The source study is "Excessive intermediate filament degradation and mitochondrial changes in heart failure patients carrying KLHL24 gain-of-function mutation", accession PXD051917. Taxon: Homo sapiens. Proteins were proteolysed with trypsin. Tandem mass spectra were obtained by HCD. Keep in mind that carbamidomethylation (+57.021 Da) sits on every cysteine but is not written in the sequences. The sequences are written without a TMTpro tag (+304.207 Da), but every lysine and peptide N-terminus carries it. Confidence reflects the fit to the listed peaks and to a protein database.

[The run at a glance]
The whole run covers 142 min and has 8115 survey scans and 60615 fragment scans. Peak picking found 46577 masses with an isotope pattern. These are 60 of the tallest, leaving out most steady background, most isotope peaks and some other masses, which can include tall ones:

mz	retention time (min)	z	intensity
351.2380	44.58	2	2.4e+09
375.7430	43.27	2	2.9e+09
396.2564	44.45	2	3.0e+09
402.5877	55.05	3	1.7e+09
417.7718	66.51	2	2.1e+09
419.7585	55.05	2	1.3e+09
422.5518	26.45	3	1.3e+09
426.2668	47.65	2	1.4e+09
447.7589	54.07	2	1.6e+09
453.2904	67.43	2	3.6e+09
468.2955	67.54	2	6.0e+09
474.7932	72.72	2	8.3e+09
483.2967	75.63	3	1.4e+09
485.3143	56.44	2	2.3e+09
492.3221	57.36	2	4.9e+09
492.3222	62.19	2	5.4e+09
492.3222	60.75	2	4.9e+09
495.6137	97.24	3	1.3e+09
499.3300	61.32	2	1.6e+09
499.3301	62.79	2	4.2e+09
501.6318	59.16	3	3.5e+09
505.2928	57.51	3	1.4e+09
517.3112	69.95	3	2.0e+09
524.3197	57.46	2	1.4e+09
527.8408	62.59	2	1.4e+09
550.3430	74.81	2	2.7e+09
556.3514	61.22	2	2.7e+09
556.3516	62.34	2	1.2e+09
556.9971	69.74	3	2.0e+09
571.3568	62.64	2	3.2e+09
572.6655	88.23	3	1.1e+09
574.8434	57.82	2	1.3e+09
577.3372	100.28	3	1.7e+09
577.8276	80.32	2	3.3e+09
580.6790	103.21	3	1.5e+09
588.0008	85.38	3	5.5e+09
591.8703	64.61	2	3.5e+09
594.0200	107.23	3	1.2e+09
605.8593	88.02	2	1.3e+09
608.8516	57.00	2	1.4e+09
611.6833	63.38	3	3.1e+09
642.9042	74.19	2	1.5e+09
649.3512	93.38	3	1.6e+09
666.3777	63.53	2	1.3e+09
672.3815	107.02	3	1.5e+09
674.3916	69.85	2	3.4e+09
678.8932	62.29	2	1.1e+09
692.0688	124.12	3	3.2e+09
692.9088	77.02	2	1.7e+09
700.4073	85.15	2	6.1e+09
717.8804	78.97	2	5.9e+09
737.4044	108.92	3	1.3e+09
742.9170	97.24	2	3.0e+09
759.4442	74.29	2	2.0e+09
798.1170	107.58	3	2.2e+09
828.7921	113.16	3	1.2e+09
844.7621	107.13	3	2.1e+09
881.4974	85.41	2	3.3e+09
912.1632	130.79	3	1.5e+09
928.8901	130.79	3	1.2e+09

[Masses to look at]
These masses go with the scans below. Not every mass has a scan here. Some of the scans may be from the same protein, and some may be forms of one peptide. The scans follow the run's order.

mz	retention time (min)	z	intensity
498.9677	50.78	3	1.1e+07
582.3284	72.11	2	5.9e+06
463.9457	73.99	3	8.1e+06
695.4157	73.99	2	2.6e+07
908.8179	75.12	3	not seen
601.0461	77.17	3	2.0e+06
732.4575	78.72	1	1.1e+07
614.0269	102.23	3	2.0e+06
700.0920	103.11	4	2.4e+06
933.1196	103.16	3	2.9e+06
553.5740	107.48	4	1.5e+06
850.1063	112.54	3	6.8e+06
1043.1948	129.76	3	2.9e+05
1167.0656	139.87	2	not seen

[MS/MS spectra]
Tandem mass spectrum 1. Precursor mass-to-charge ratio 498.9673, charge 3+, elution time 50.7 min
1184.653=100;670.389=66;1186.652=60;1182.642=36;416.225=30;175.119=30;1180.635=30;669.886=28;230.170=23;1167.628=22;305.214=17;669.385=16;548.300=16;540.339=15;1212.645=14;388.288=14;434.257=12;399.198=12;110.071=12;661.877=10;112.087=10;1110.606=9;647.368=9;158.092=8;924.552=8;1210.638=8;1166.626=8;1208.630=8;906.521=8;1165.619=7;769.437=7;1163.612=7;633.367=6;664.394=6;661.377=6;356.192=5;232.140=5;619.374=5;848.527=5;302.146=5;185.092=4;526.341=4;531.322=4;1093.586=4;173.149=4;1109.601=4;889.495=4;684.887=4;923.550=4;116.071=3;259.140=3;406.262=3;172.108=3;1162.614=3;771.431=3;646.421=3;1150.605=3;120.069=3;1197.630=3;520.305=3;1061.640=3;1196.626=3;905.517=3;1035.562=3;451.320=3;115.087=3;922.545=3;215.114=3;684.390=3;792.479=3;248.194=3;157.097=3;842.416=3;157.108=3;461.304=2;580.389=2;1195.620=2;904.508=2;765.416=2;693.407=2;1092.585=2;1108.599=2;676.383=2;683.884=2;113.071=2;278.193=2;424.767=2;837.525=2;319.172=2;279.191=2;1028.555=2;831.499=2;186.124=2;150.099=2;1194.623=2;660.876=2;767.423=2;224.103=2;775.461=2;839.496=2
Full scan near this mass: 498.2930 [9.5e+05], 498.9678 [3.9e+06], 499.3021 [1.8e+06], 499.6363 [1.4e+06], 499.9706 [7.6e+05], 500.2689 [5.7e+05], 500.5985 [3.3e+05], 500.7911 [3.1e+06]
Rank 1: ENVKPSGR
Confidence in the match: confident, 99%
Source protein: THO complex subunit 2 (THOC2, Q8NI27)
Assigned peaks:
112.087 → imm R-NH3
157.108 → y(1)-H2O+
158.092 → y(1)-NH3+
175.119 → y(1)+
215.114 → y(2)-NH3+
232.140 → y(2)+
302.146 → y(3)-NH3+
305.214 → tag ion
319.172 → y(3)+
399.198 → y(4)-NH3+
406.262 → a(1)+
416.225 → y(4)+
424.767 → y(5)++
434.257 → b(1)+
520.305 → a(2)+
531.322 → y(7)++
540.339 → b(4)++
548.300 → b(2)+
619.374 → a(3)+
646.421 → internal NVK
647.368 → b(3)+
831.499 → y(5)-NH3+
848.527 → y(5)+
1061.640 → y(7)+

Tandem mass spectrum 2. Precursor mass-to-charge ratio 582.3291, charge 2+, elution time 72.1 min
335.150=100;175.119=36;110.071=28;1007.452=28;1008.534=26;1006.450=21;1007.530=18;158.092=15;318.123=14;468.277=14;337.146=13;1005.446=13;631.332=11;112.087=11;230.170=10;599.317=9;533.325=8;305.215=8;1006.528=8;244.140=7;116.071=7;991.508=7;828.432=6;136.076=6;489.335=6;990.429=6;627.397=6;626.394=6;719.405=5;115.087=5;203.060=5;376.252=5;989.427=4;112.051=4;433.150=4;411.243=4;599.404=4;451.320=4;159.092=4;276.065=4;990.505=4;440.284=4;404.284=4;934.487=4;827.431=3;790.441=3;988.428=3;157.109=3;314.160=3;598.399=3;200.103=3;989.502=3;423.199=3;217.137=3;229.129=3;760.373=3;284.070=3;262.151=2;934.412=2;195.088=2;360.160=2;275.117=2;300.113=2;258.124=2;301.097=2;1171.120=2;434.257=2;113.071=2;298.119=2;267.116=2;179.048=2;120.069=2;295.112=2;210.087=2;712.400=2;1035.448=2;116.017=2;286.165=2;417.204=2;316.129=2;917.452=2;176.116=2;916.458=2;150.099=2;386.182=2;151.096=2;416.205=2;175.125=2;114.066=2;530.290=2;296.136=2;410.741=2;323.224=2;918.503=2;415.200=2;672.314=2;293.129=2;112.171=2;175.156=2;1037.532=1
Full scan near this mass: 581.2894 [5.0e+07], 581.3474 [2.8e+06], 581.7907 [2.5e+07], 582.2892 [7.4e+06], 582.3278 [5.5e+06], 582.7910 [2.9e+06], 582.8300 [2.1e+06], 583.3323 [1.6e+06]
Rank 1: VEWAQAR
Confidence in the match: probable, 90%
Source protein: Carnitine O-palmitoyltransferase 1, muscle isoform (CPT1B, Q92523)
Assigned peaks:
112.087 → imm R-NH3
157.109 → y(1)-H2O+
158.092 → y(1)-NH3+
159.092 → imm W
175.119 → y(1)+
229.129 → y(2)-NH3+
305.215 → tag ion
404.284 → b(1)+
533.325 → b(2)+
631.332 → y(5)+
719.405 → b(3)+
760.373 → y(6)+
790.441 → b(4)+
918.503 → b(5)+

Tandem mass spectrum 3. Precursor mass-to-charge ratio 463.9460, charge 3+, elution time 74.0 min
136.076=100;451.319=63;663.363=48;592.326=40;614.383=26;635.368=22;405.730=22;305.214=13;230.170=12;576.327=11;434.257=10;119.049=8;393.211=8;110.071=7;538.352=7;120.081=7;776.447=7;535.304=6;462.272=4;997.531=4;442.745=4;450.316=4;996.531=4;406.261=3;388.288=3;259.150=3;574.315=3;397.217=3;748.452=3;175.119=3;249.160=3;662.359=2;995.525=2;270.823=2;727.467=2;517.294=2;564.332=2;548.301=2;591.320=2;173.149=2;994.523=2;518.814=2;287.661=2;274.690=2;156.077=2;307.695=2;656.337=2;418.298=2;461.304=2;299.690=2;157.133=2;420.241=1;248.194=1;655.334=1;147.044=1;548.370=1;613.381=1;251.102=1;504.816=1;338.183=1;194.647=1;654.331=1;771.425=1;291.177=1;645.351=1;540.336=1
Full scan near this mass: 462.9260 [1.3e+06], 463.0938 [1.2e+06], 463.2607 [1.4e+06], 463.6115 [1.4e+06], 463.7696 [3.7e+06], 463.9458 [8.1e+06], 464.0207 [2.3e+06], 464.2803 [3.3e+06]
Rank 1: ETGALYK
Confidence in the match: confident, 99%
Source protein: UDP-glucose:glycoprotein glucosyltransferase 1 (UGGT1, Q9NYU2)
Assigned peaks:
136.076 → imm Y
305.214 → tag ion
307.695 → y(2)++
406.261 → a(1)+
434.257 → b(1)+
451.319 → y(1)+
517.294 → b(2)-H2O+
535.304 → b(2)+
564.332 → a(3)+
574.315 → b(3)-H2O+
592.326 → b(3)+
614.383 → y(2)+
635.368 → a(4)+
645.351 → b(4)-H2O+
663.363 → b(4)+
727.467 → y(3)+
748.452 → a(5)+
776.447 → b(5)+

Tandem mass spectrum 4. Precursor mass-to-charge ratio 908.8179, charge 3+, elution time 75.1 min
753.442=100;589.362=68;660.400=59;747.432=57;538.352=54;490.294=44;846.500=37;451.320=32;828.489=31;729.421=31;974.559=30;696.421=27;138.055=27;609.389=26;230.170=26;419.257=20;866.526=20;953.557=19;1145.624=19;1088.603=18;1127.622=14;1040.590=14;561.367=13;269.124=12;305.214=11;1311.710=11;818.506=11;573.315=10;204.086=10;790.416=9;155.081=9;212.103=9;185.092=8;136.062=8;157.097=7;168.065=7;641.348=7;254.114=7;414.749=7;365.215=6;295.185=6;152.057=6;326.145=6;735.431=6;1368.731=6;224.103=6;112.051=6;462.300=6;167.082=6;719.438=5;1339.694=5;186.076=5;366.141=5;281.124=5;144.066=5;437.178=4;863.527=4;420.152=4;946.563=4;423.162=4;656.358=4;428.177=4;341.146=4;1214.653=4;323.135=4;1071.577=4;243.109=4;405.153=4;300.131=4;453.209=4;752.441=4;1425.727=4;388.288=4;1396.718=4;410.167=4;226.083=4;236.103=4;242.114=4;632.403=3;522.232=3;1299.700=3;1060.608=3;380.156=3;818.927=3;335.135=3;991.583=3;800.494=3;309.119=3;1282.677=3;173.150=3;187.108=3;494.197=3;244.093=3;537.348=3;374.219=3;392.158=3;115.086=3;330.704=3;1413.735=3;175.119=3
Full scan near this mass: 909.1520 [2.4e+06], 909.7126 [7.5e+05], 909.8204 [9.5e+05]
Rank 1: NAVASVQNGPGGGPSSSSIGSASK
Confidence in the match: confident, 99%
Source protein: THO complex subunit 2 (THOC2, Q8NI27)
Assigned peaks:
155.081 → internal GP
157.097 → internal PS-CO
167.082 → internal PS-H2O
185.092 → internal PS
187.108 → internal SV
212.103 → internal GPG
224.103 → internal GPS-H2O
242.114 → internal GPS
243.109 → internal QN
269.124 → internal NGP
300.131 → internal QNG
305.214 → tag ion
326.145 → internal NGPG
419.257 → b(1)+
451.320 → y(1)+
453.209 → internal PGGGPS
462.300 → a(2)+
490.294 → b(2)+
538.352 → y(2)+
561.367 → a(3)+
589.362 → b(3)+
609.389 → y(3)+
632.403 → a(4)+
656.358 → y(11)++
660.400 → b(4)+
696.421 → y(4)+
719.438 → a(5)+
729.421 → b(5)-H2O+
735.431 → y(5)-H2O+
747.432 → b(5)+
753.442 → y(5)+
790.416 → y(15)++
818.506 → a(6)+
818.927 → y(16)++
828.489 → b(6)-H2O+
846.500 → b(6)+
866.526 → y(6)+
946.563 → a(7)+
953.557 → y(7)+
974.559 → b(7)+
1040.590 → y(8)+
1060.608 → a(8)+
1071.577 → b(8)-NH3+
1088.603 → b(8)+
1127.622 → y(9)+
1145.624 → b(9)+
1214.653 → y(10)+
1282.677 → b(11)-NH3+
1299.700 → b(11)+
1311.710 → y(11)+
1339.694 → b(12)-NH3+
1368.731 → y(12)+
1396.718 → b(13)-NH3+
1413.735 → b(13)+

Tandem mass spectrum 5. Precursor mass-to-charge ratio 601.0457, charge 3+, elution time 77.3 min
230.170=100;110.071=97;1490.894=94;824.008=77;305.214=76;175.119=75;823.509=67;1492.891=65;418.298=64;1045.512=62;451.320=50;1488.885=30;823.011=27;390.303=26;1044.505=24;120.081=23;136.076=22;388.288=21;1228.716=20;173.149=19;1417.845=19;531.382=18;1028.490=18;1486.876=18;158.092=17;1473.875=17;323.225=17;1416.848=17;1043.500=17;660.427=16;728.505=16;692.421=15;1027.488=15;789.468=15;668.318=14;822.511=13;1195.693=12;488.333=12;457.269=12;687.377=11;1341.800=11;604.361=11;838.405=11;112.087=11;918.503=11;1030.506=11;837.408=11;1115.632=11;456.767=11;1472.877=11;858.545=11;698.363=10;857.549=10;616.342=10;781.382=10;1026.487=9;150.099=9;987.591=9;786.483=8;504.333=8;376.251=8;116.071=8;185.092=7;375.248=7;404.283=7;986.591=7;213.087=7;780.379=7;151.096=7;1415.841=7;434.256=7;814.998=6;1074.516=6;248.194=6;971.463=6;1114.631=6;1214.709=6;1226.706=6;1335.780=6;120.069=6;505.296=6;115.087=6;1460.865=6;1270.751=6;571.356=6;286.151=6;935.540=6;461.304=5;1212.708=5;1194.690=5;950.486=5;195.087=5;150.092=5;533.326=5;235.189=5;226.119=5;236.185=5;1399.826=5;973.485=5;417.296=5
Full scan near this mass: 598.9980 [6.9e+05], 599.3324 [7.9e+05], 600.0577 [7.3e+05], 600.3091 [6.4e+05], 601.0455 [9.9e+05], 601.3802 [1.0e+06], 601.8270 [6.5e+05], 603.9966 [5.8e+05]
Rank 1: LLEEEKK
Confidence in the match: possible, 45%
Not ruled out: IIEEEKK, possible, 45%
I/L variants: identical fragment masses.
Source protein: THO complex subunit 2 (THOC2, Q8NI27) (or a close relative)
Assigned peaks (top candidate):
305.214 → tag ion
390.303 → a(1)+
418.298 → b(1)+
451.320 → y(1)+
531.382 → b(2)+
571.356 → y(4)++
660.427 → b(3)+
692.421 → y(6)++
789.468 → b(4)+
918.503 → b(5)+
1270.751 → y(5)+

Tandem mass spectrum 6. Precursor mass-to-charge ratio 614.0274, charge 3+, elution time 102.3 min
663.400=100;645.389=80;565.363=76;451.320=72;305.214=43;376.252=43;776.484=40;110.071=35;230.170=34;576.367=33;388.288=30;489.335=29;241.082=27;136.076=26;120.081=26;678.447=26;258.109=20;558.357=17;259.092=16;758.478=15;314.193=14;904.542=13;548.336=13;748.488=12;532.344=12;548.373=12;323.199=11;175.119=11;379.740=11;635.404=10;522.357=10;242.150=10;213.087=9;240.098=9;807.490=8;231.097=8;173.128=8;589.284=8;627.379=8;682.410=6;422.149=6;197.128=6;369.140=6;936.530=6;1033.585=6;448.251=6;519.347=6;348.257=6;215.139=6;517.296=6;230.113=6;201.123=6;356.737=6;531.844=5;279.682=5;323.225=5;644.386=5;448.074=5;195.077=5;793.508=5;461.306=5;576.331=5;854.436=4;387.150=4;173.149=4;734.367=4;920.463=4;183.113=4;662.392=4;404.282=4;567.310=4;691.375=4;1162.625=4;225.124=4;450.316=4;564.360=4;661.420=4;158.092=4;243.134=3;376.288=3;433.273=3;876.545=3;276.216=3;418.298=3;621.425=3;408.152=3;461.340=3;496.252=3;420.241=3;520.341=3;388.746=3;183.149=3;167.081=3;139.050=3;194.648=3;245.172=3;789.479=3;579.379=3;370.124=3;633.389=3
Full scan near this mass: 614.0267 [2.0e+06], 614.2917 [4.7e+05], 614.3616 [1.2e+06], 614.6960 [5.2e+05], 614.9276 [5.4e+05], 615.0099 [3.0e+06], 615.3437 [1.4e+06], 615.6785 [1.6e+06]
Rank 1: ALSSLQEELNK
Confidence in the match: confident, 99%
Source protein: Cell cycle progression protein 1 (CCPG1, Q9ULG6)
Assigned peaks:
173.128 → internal LS-CO
183.113 → internal LS-H2O
201.123 → internal LS
215.139 → internal EL-CO
225.124 → internal EL-H2O
230.113 → internal QE-CO
231.097 → internal EE-CO
240.098 → internal QE-H2O
241.082 → internal EE-H2O
242.150 → internal LQ
243.134 → internal EL
258.109 → internal QE
259.092 → internal EE
305.214 → tag ion
348.257 → a(1)+
369.140 → internal QEE-H2O
376.252 → b(1)+
387.150 → internal QEE
451.320 → y(1)+
461.340 → a(2)+
489.335 → b(2)+
548.336 → y(2)-NH3+
548.373 → a(3)+
558.357 → b(3)-H2O+
565.363 → y(2)+
576.367 → b(3)+
635.404 → a(4)+
645.389 → b(4)-H2O+
661.420 → y(3)-NH3+
663.400 → b(4)+
678.447 → y(3)+
748.488 → a(5)+
758.478 → b(5)-H2O+
776.484 → b(5)+
789.479 → y(4)-H2O+
807.490 → y(4)+
876.545 → a(6)+
904.542 → b(6)+
936.530 → y(5)+
1033.585 → b(7)+
1162.625 → b(8)+

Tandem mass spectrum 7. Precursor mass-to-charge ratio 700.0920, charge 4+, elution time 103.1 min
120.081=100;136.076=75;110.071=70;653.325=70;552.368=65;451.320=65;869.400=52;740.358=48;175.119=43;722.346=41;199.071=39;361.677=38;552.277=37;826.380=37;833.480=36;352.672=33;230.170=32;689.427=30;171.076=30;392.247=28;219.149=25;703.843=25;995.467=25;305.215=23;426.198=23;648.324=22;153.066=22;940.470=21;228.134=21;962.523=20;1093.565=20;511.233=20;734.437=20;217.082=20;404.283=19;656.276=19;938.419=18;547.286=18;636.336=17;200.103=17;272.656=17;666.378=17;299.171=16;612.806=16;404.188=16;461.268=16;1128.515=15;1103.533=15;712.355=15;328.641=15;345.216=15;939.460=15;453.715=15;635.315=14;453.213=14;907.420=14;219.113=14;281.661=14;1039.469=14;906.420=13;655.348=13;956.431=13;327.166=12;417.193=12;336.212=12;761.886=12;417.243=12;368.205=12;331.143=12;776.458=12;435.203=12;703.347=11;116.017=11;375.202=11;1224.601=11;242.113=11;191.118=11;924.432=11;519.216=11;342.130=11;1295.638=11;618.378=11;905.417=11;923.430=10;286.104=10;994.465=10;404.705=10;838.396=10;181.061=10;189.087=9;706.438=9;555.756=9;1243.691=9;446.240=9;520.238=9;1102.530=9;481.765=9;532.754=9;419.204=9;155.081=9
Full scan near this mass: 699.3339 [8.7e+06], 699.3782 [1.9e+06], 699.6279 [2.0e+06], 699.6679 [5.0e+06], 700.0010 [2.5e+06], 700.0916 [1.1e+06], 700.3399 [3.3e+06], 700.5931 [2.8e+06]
Rank 1: SCTSESTAFVQAMMEGSHTK
Confidence in the match: confident, 99%
Source protein: Carnitine O-palmitoyltransferase 1, muscle isoform (CPT1B, Q92523)
Assigned peaks:
110.071 → imm H
120.081 → imm F
171.076 → internal TS-H2O
189.087 → internal TS
191.118 → internal AF-CO
199.071 → internal SE-H2O
200.103 → internal QA
217.082 → internal SE
219.113 → internal AF
228.134 → internal VQ
299.171 → internal VQA
305.215 → tag ion
331.143 → internal QAM
336.212 → y(3)-H2O++
345.216 → y(3)++
375.202 → internal FVQ
392.247 → b(1)+
417.243 → y(5)++
446.240 → internal AFVQ
451.320 → y(1)+
481.765 → y(6)++
547.286 → y(7)++
552.277 → b(2)+
552.368 → y(2)+
612.806 → y(8)++
635.315 → b(3)-H2O+
648.324 → y(9)++
653.325 → b(3)+
689.427 → y(3)+
703.347 → y(10)-H2O++
703.843 → y(10)-NH3++
712.355 → y(10)++
722.346 → b(4)-H2O+
740.358 → b(4)+
761.886 → y(11)++
776.458 → y(4)+
833.480 → y(5)+
869.400 → b(5)+
938.419 → b(6)-H2O+
956.431 → b(6)+
962.523 → y(6)+
1039.469 → b(7)-H2O+
1093.565 → y(7)+
1128.515 → b(8)+
1224.601 → y(8)+
1295.638 → y(9)+

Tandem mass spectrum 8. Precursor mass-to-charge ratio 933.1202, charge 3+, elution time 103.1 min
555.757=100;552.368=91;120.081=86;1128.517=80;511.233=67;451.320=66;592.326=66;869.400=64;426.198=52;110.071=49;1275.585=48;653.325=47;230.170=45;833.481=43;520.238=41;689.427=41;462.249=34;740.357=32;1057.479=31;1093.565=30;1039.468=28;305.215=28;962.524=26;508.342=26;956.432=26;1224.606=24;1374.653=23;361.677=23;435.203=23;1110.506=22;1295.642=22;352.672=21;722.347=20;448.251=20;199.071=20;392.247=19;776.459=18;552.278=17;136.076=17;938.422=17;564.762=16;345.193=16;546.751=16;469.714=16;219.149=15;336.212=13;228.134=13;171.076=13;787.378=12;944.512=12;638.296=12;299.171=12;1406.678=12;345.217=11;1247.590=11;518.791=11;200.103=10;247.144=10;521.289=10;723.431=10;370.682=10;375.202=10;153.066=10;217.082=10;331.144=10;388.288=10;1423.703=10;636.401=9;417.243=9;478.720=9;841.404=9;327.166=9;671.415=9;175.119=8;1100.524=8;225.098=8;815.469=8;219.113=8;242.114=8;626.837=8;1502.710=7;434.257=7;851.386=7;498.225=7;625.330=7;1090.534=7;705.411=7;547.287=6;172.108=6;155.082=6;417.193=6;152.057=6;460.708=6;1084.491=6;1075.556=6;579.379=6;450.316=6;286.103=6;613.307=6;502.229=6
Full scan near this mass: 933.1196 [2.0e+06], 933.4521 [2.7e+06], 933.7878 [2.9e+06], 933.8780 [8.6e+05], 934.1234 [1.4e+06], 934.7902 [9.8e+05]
Same neutral mass as scan 7, at another charge and at about the same time. The peaks in common include scan 7's y(4)+, y(5)+, y(5)++, y(6)+, y(7)+, y(7)++, y(8)+ and y(9)+.
Rank 1: SCTSESTAFVQAMMEGSHTK
Confidence in the match: confident, 99%
Source protein: Carnitine O-palmitoyltransferase 1, muscle isoform (CPT1B, Q92523)
Assigned peaks:
110.071 → imm H
120.081 → imm F
172.108 → internal QA-CO
199.071 → internal SE-H2O
200.103 → internal QA
217.082 → internal SE
219.113 → internal AF
219.149 → internal FV-CO
225.098 → internal SH
228.134 → internal VQ
247.144 → internal FV
299.171 → internal VQA
305.215 → tag ion
331.144 → internal QAM
336.212 → y(3)-H2O++
345.217 → y(3)++
375.202 → internal FVQ
392.247 → b(1)+
417.243 → y(5)++
451.320 → y(1)+
547.287 → y(7)++
552.278 → b(2)+
552.368 → y(2)+
625.330 → a(3)+
653.325 → b(3)+
671.415 → y(3)-H2O+
689.427 → y(3)+
722.347 → b(4)-H2O+
740.357 → b(4)+
776.459 → y(4)+
815.469 → y(5)-H2O+
833.481 → y(5)+
841.404 → a(5)+
851.386 → b(5)-H2O+
869.400 → b(5)+
938.422 → b(6)-H2O+
944.512 → y(6)-H2O+
956.432 → b(6)+
962.524 → y(6)+
1039.468 → b(7)-H2O+
1057.479 → b(7)+
1075.556 → y(7)-H2O+
1093.565 → y(7)+
1100.524 → a(8)+
1110.506 → b(8)-H2O+
1128.517 → b(8)+
1224.606 → y(8)+
1247.590 → a(9)+
1275.585 → b(9)+
1295.642 → y(9)+
1374.653 → b(10)+
1406.678 → y(10)-NH3+
1423.703 → y(10)+
1502.710 → b(11)+

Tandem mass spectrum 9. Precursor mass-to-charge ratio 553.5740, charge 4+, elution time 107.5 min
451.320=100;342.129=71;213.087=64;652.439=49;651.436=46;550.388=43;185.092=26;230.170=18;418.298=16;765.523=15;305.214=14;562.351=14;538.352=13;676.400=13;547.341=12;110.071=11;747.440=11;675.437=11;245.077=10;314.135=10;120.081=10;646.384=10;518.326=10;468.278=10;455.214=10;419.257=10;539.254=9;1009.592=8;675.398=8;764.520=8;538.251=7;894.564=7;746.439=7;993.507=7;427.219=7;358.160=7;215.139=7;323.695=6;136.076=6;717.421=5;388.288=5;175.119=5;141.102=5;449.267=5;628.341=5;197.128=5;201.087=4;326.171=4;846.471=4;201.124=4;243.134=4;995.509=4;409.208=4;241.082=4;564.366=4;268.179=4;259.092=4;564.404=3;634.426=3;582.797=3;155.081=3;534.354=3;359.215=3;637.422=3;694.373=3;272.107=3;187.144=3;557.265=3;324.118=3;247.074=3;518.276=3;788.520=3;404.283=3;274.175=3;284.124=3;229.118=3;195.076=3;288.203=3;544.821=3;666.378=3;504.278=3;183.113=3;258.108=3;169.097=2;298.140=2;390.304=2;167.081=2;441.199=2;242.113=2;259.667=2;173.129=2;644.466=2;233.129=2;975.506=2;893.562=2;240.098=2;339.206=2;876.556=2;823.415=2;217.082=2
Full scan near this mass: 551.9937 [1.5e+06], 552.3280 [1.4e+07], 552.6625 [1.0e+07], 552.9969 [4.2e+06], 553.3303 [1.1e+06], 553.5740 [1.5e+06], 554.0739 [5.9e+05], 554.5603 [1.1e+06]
Rank 1: GSLLIDSSTIDPAVSK
Confidence in the match: probable, 90%
Source protein: 3-hydroxyisobutyrate dehydrogenase, mitochondrial (HIBADH, P31937)
Assigned peaks:
305.214 → tag ion
449.267 → b(2)+
451.320 → y(1)+
534.354 → a(3)+
538.352 → y(2)+
562.351 → b(3)+
637.422 → y(3)+
675.437 → b(4)+
788.520 → b(5)+

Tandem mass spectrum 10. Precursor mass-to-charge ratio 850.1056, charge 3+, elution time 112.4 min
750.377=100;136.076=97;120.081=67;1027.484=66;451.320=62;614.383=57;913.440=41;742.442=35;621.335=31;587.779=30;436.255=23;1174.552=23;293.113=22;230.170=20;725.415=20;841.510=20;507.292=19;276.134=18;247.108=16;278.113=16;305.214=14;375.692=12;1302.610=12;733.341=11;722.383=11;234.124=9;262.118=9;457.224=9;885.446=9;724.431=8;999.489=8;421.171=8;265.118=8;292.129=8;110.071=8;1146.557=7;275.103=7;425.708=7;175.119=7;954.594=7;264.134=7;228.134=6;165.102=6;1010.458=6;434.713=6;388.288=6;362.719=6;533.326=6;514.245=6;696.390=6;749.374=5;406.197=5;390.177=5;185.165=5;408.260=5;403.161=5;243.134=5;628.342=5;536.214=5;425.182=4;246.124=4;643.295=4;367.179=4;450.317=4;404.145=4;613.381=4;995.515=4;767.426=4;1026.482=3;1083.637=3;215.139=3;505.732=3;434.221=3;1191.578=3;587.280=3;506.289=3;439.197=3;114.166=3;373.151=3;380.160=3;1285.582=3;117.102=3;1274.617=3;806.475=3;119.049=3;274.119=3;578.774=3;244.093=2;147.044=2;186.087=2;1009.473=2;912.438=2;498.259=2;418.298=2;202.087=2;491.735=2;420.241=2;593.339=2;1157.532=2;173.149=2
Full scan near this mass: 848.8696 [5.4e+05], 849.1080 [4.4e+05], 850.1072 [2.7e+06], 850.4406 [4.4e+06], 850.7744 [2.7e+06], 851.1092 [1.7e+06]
Rank 1: MANEYNFQYELVQYK
Confidence in the match: confident, 99%
Source protein: UDP-glucose:glycoprotein glucosyltransferase 1 (UGGT1, Q9NYU2)
Assigned peaks:
120.081 → imm F
136.076 → imm Y
186.087 → internal AN
215.139 → internal EL-CO
228.134 → internal VQ
234.124 → internal NF-CO
243.134 → internal EL
244.093 → internal NE
262.118 → internal NF
264.134 → internal QY-CO
265.118 → internal EY-CO
275.103 → internal EY-H2O
276.134 → internal FQ
278.113 → internal YN
292.129 → internal QY
293.113 → internal EY
305.214 → tag ion
390.177 → internal NFQ
403.161 → internal QYE-H2O
406.197 → internal YEL
408.260 → a(1)+
421.171 → internal QYE
425.182 → internal YNF
436.255 → b(1)+
439.197 → internal FQY
451.320 → y(1)+
507.292 → b(2)+
593.339 → a(3)+
614.383 → y(2)+
621.335 → b(3)+
722.383 → a(4)+
724.431 → y(3)-H2O+
725.415 → y(3)-NH3+
742.442 → y(3)+
750.377 → b(4)+
841.510 → y(4)+
885.446 → a(5)+
913.440 → b(5)+
954.594 → y(5)+
999.489 → a(6)+
1009.473 → b(6)-H2O+
1010.458 → b(6)-NH3+
1027.484 → b(6)+
1083.637 → y(6)+
1146.557 → a(7)+
1157.532 → b(7)-NH3+
1174.552 → b(7)+
1274.617 → a(8)+
1285.582 → b(8)-NH3+
1302.610 → b(8)+

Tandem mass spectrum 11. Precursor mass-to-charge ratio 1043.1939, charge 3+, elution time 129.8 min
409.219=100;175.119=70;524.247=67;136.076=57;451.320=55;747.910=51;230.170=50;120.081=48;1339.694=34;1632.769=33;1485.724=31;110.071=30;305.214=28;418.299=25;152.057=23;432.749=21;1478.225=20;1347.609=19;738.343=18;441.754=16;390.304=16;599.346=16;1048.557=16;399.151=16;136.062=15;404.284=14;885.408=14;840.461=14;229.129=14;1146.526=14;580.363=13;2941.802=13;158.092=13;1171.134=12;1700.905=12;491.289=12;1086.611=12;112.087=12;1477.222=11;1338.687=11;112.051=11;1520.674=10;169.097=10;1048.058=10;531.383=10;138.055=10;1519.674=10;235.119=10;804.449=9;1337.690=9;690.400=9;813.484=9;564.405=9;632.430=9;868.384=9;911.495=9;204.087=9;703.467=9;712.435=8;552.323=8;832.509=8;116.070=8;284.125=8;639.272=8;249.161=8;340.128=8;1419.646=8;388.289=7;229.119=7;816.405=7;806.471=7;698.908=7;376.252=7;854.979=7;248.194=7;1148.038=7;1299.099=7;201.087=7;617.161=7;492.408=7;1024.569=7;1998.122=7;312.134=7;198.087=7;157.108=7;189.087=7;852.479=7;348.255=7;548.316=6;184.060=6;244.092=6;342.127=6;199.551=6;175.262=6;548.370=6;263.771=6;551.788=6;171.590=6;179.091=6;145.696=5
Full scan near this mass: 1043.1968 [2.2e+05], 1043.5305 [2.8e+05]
Rank 1: ILTAERDYLDLTASNNFFVDDYAR isolated at M+1
Confidence in the match: confident, 99%
Source protein: UDP-glucose:glycoprotein glucosyltransferase 1 (UGGT1, Q9NYU2)
Assigned peaks:
112.087 → imm R-NH3
120.081 → imm F
136.076 → imm Y
157.108 → y(1)-H2O+
158.092 → y(1)-NH3+
175.119 → y(1)+
201.087 → internal AE
229.119 → internal LD
229.129 → y(2)-NH3+
305.214 → tag ion
390.304 → a(1)+
409.219 → y(3)+
418.299 → b(1)+
524.247 → y(4)+
531.383 → b(2)+
552.323 → b(7)++
632.430 → b(3)+
639.272 → y(5)+
690.400 → b(9)++
703.467 → b(4)+
738.343 → y(6)+
747.910 → b(10)++
804.449 → b(11)++
832.509 → b(5)+
854.979 → b(12)++
868.384 → y(7)-NH3+
885.408 → y(7)+
1048.058 → b(16)++
1048.557 → b(16)++ isotope
1086.611 → b(7)-NH3+
1146.526 → y(9)+
1148.038 → y(19)++
1347.609 → y(11)+
1519.674 → y(13)+
1520.674 → y(13)+ isotope
1632.769 → y(14)+

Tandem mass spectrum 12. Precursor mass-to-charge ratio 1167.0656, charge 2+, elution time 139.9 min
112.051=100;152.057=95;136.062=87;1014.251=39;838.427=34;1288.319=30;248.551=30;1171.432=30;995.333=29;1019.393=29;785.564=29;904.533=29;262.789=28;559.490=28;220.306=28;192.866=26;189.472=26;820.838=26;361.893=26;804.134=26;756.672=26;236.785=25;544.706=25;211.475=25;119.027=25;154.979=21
Rank 1: unknown

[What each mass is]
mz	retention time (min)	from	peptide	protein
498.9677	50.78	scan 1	ENVKPSGR	THOC2
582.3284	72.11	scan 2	VEWAQAR	CPT1B
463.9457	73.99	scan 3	ETGALYK	UGGT1
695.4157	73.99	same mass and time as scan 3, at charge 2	ETGALYK	UGGT1
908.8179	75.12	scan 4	NAVASVQNGPGGGPSSSSIGSASK	THOC2
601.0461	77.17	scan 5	LLEEEKK (I or L uncertain)	THOC2 (or a close relative)
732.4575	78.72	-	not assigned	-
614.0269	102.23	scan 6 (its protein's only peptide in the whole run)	ALSSLQEELNK	CCPG1 (rests on one peptide)
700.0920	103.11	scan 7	SCTSESTAFVQAMMEGSHTK	CPT1B
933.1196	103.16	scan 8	SCTSESTAFVQAMMEGSHTK	CPT1B
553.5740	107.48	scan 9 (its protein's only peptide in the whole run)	GSLLIDSSTIDPAVSK	HIBADH (rests on one peptide)
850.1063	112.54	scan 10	MANEYNFQYELVQYK	UGGT1
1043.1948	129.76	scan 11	ILTAERDYLDLTASNNFFVDDYAR isolated at M+1	UGGT1
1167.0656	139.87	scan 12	not assigned	-

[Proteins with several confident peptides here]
- Scans 1, 4 and 5: 3 peptides of THO complex subunit 2 (THOC2, Q8NI27). These scans cover residues 559-566, 938-944 and 1195-1218 of its 1593 residues. 1 of the peptides could also come from a close relative.
- Scans 2, 7 and 8: 2 peptides of Carnitine O-palmitoyltransferase 1, muscle isoform (CPT1B, Q92523). These scans cover residues 390-396 and 607-626 of its 772 residues.
- Scans 3, 10 and 11: 3 peptides of UDP-glucose:glycoprotein glucosyltransferase 1 (UGGT1, Q9NYU2). These scans cover residues 699-722, 1306-1320 and 1532-1538 of its 1555 residues.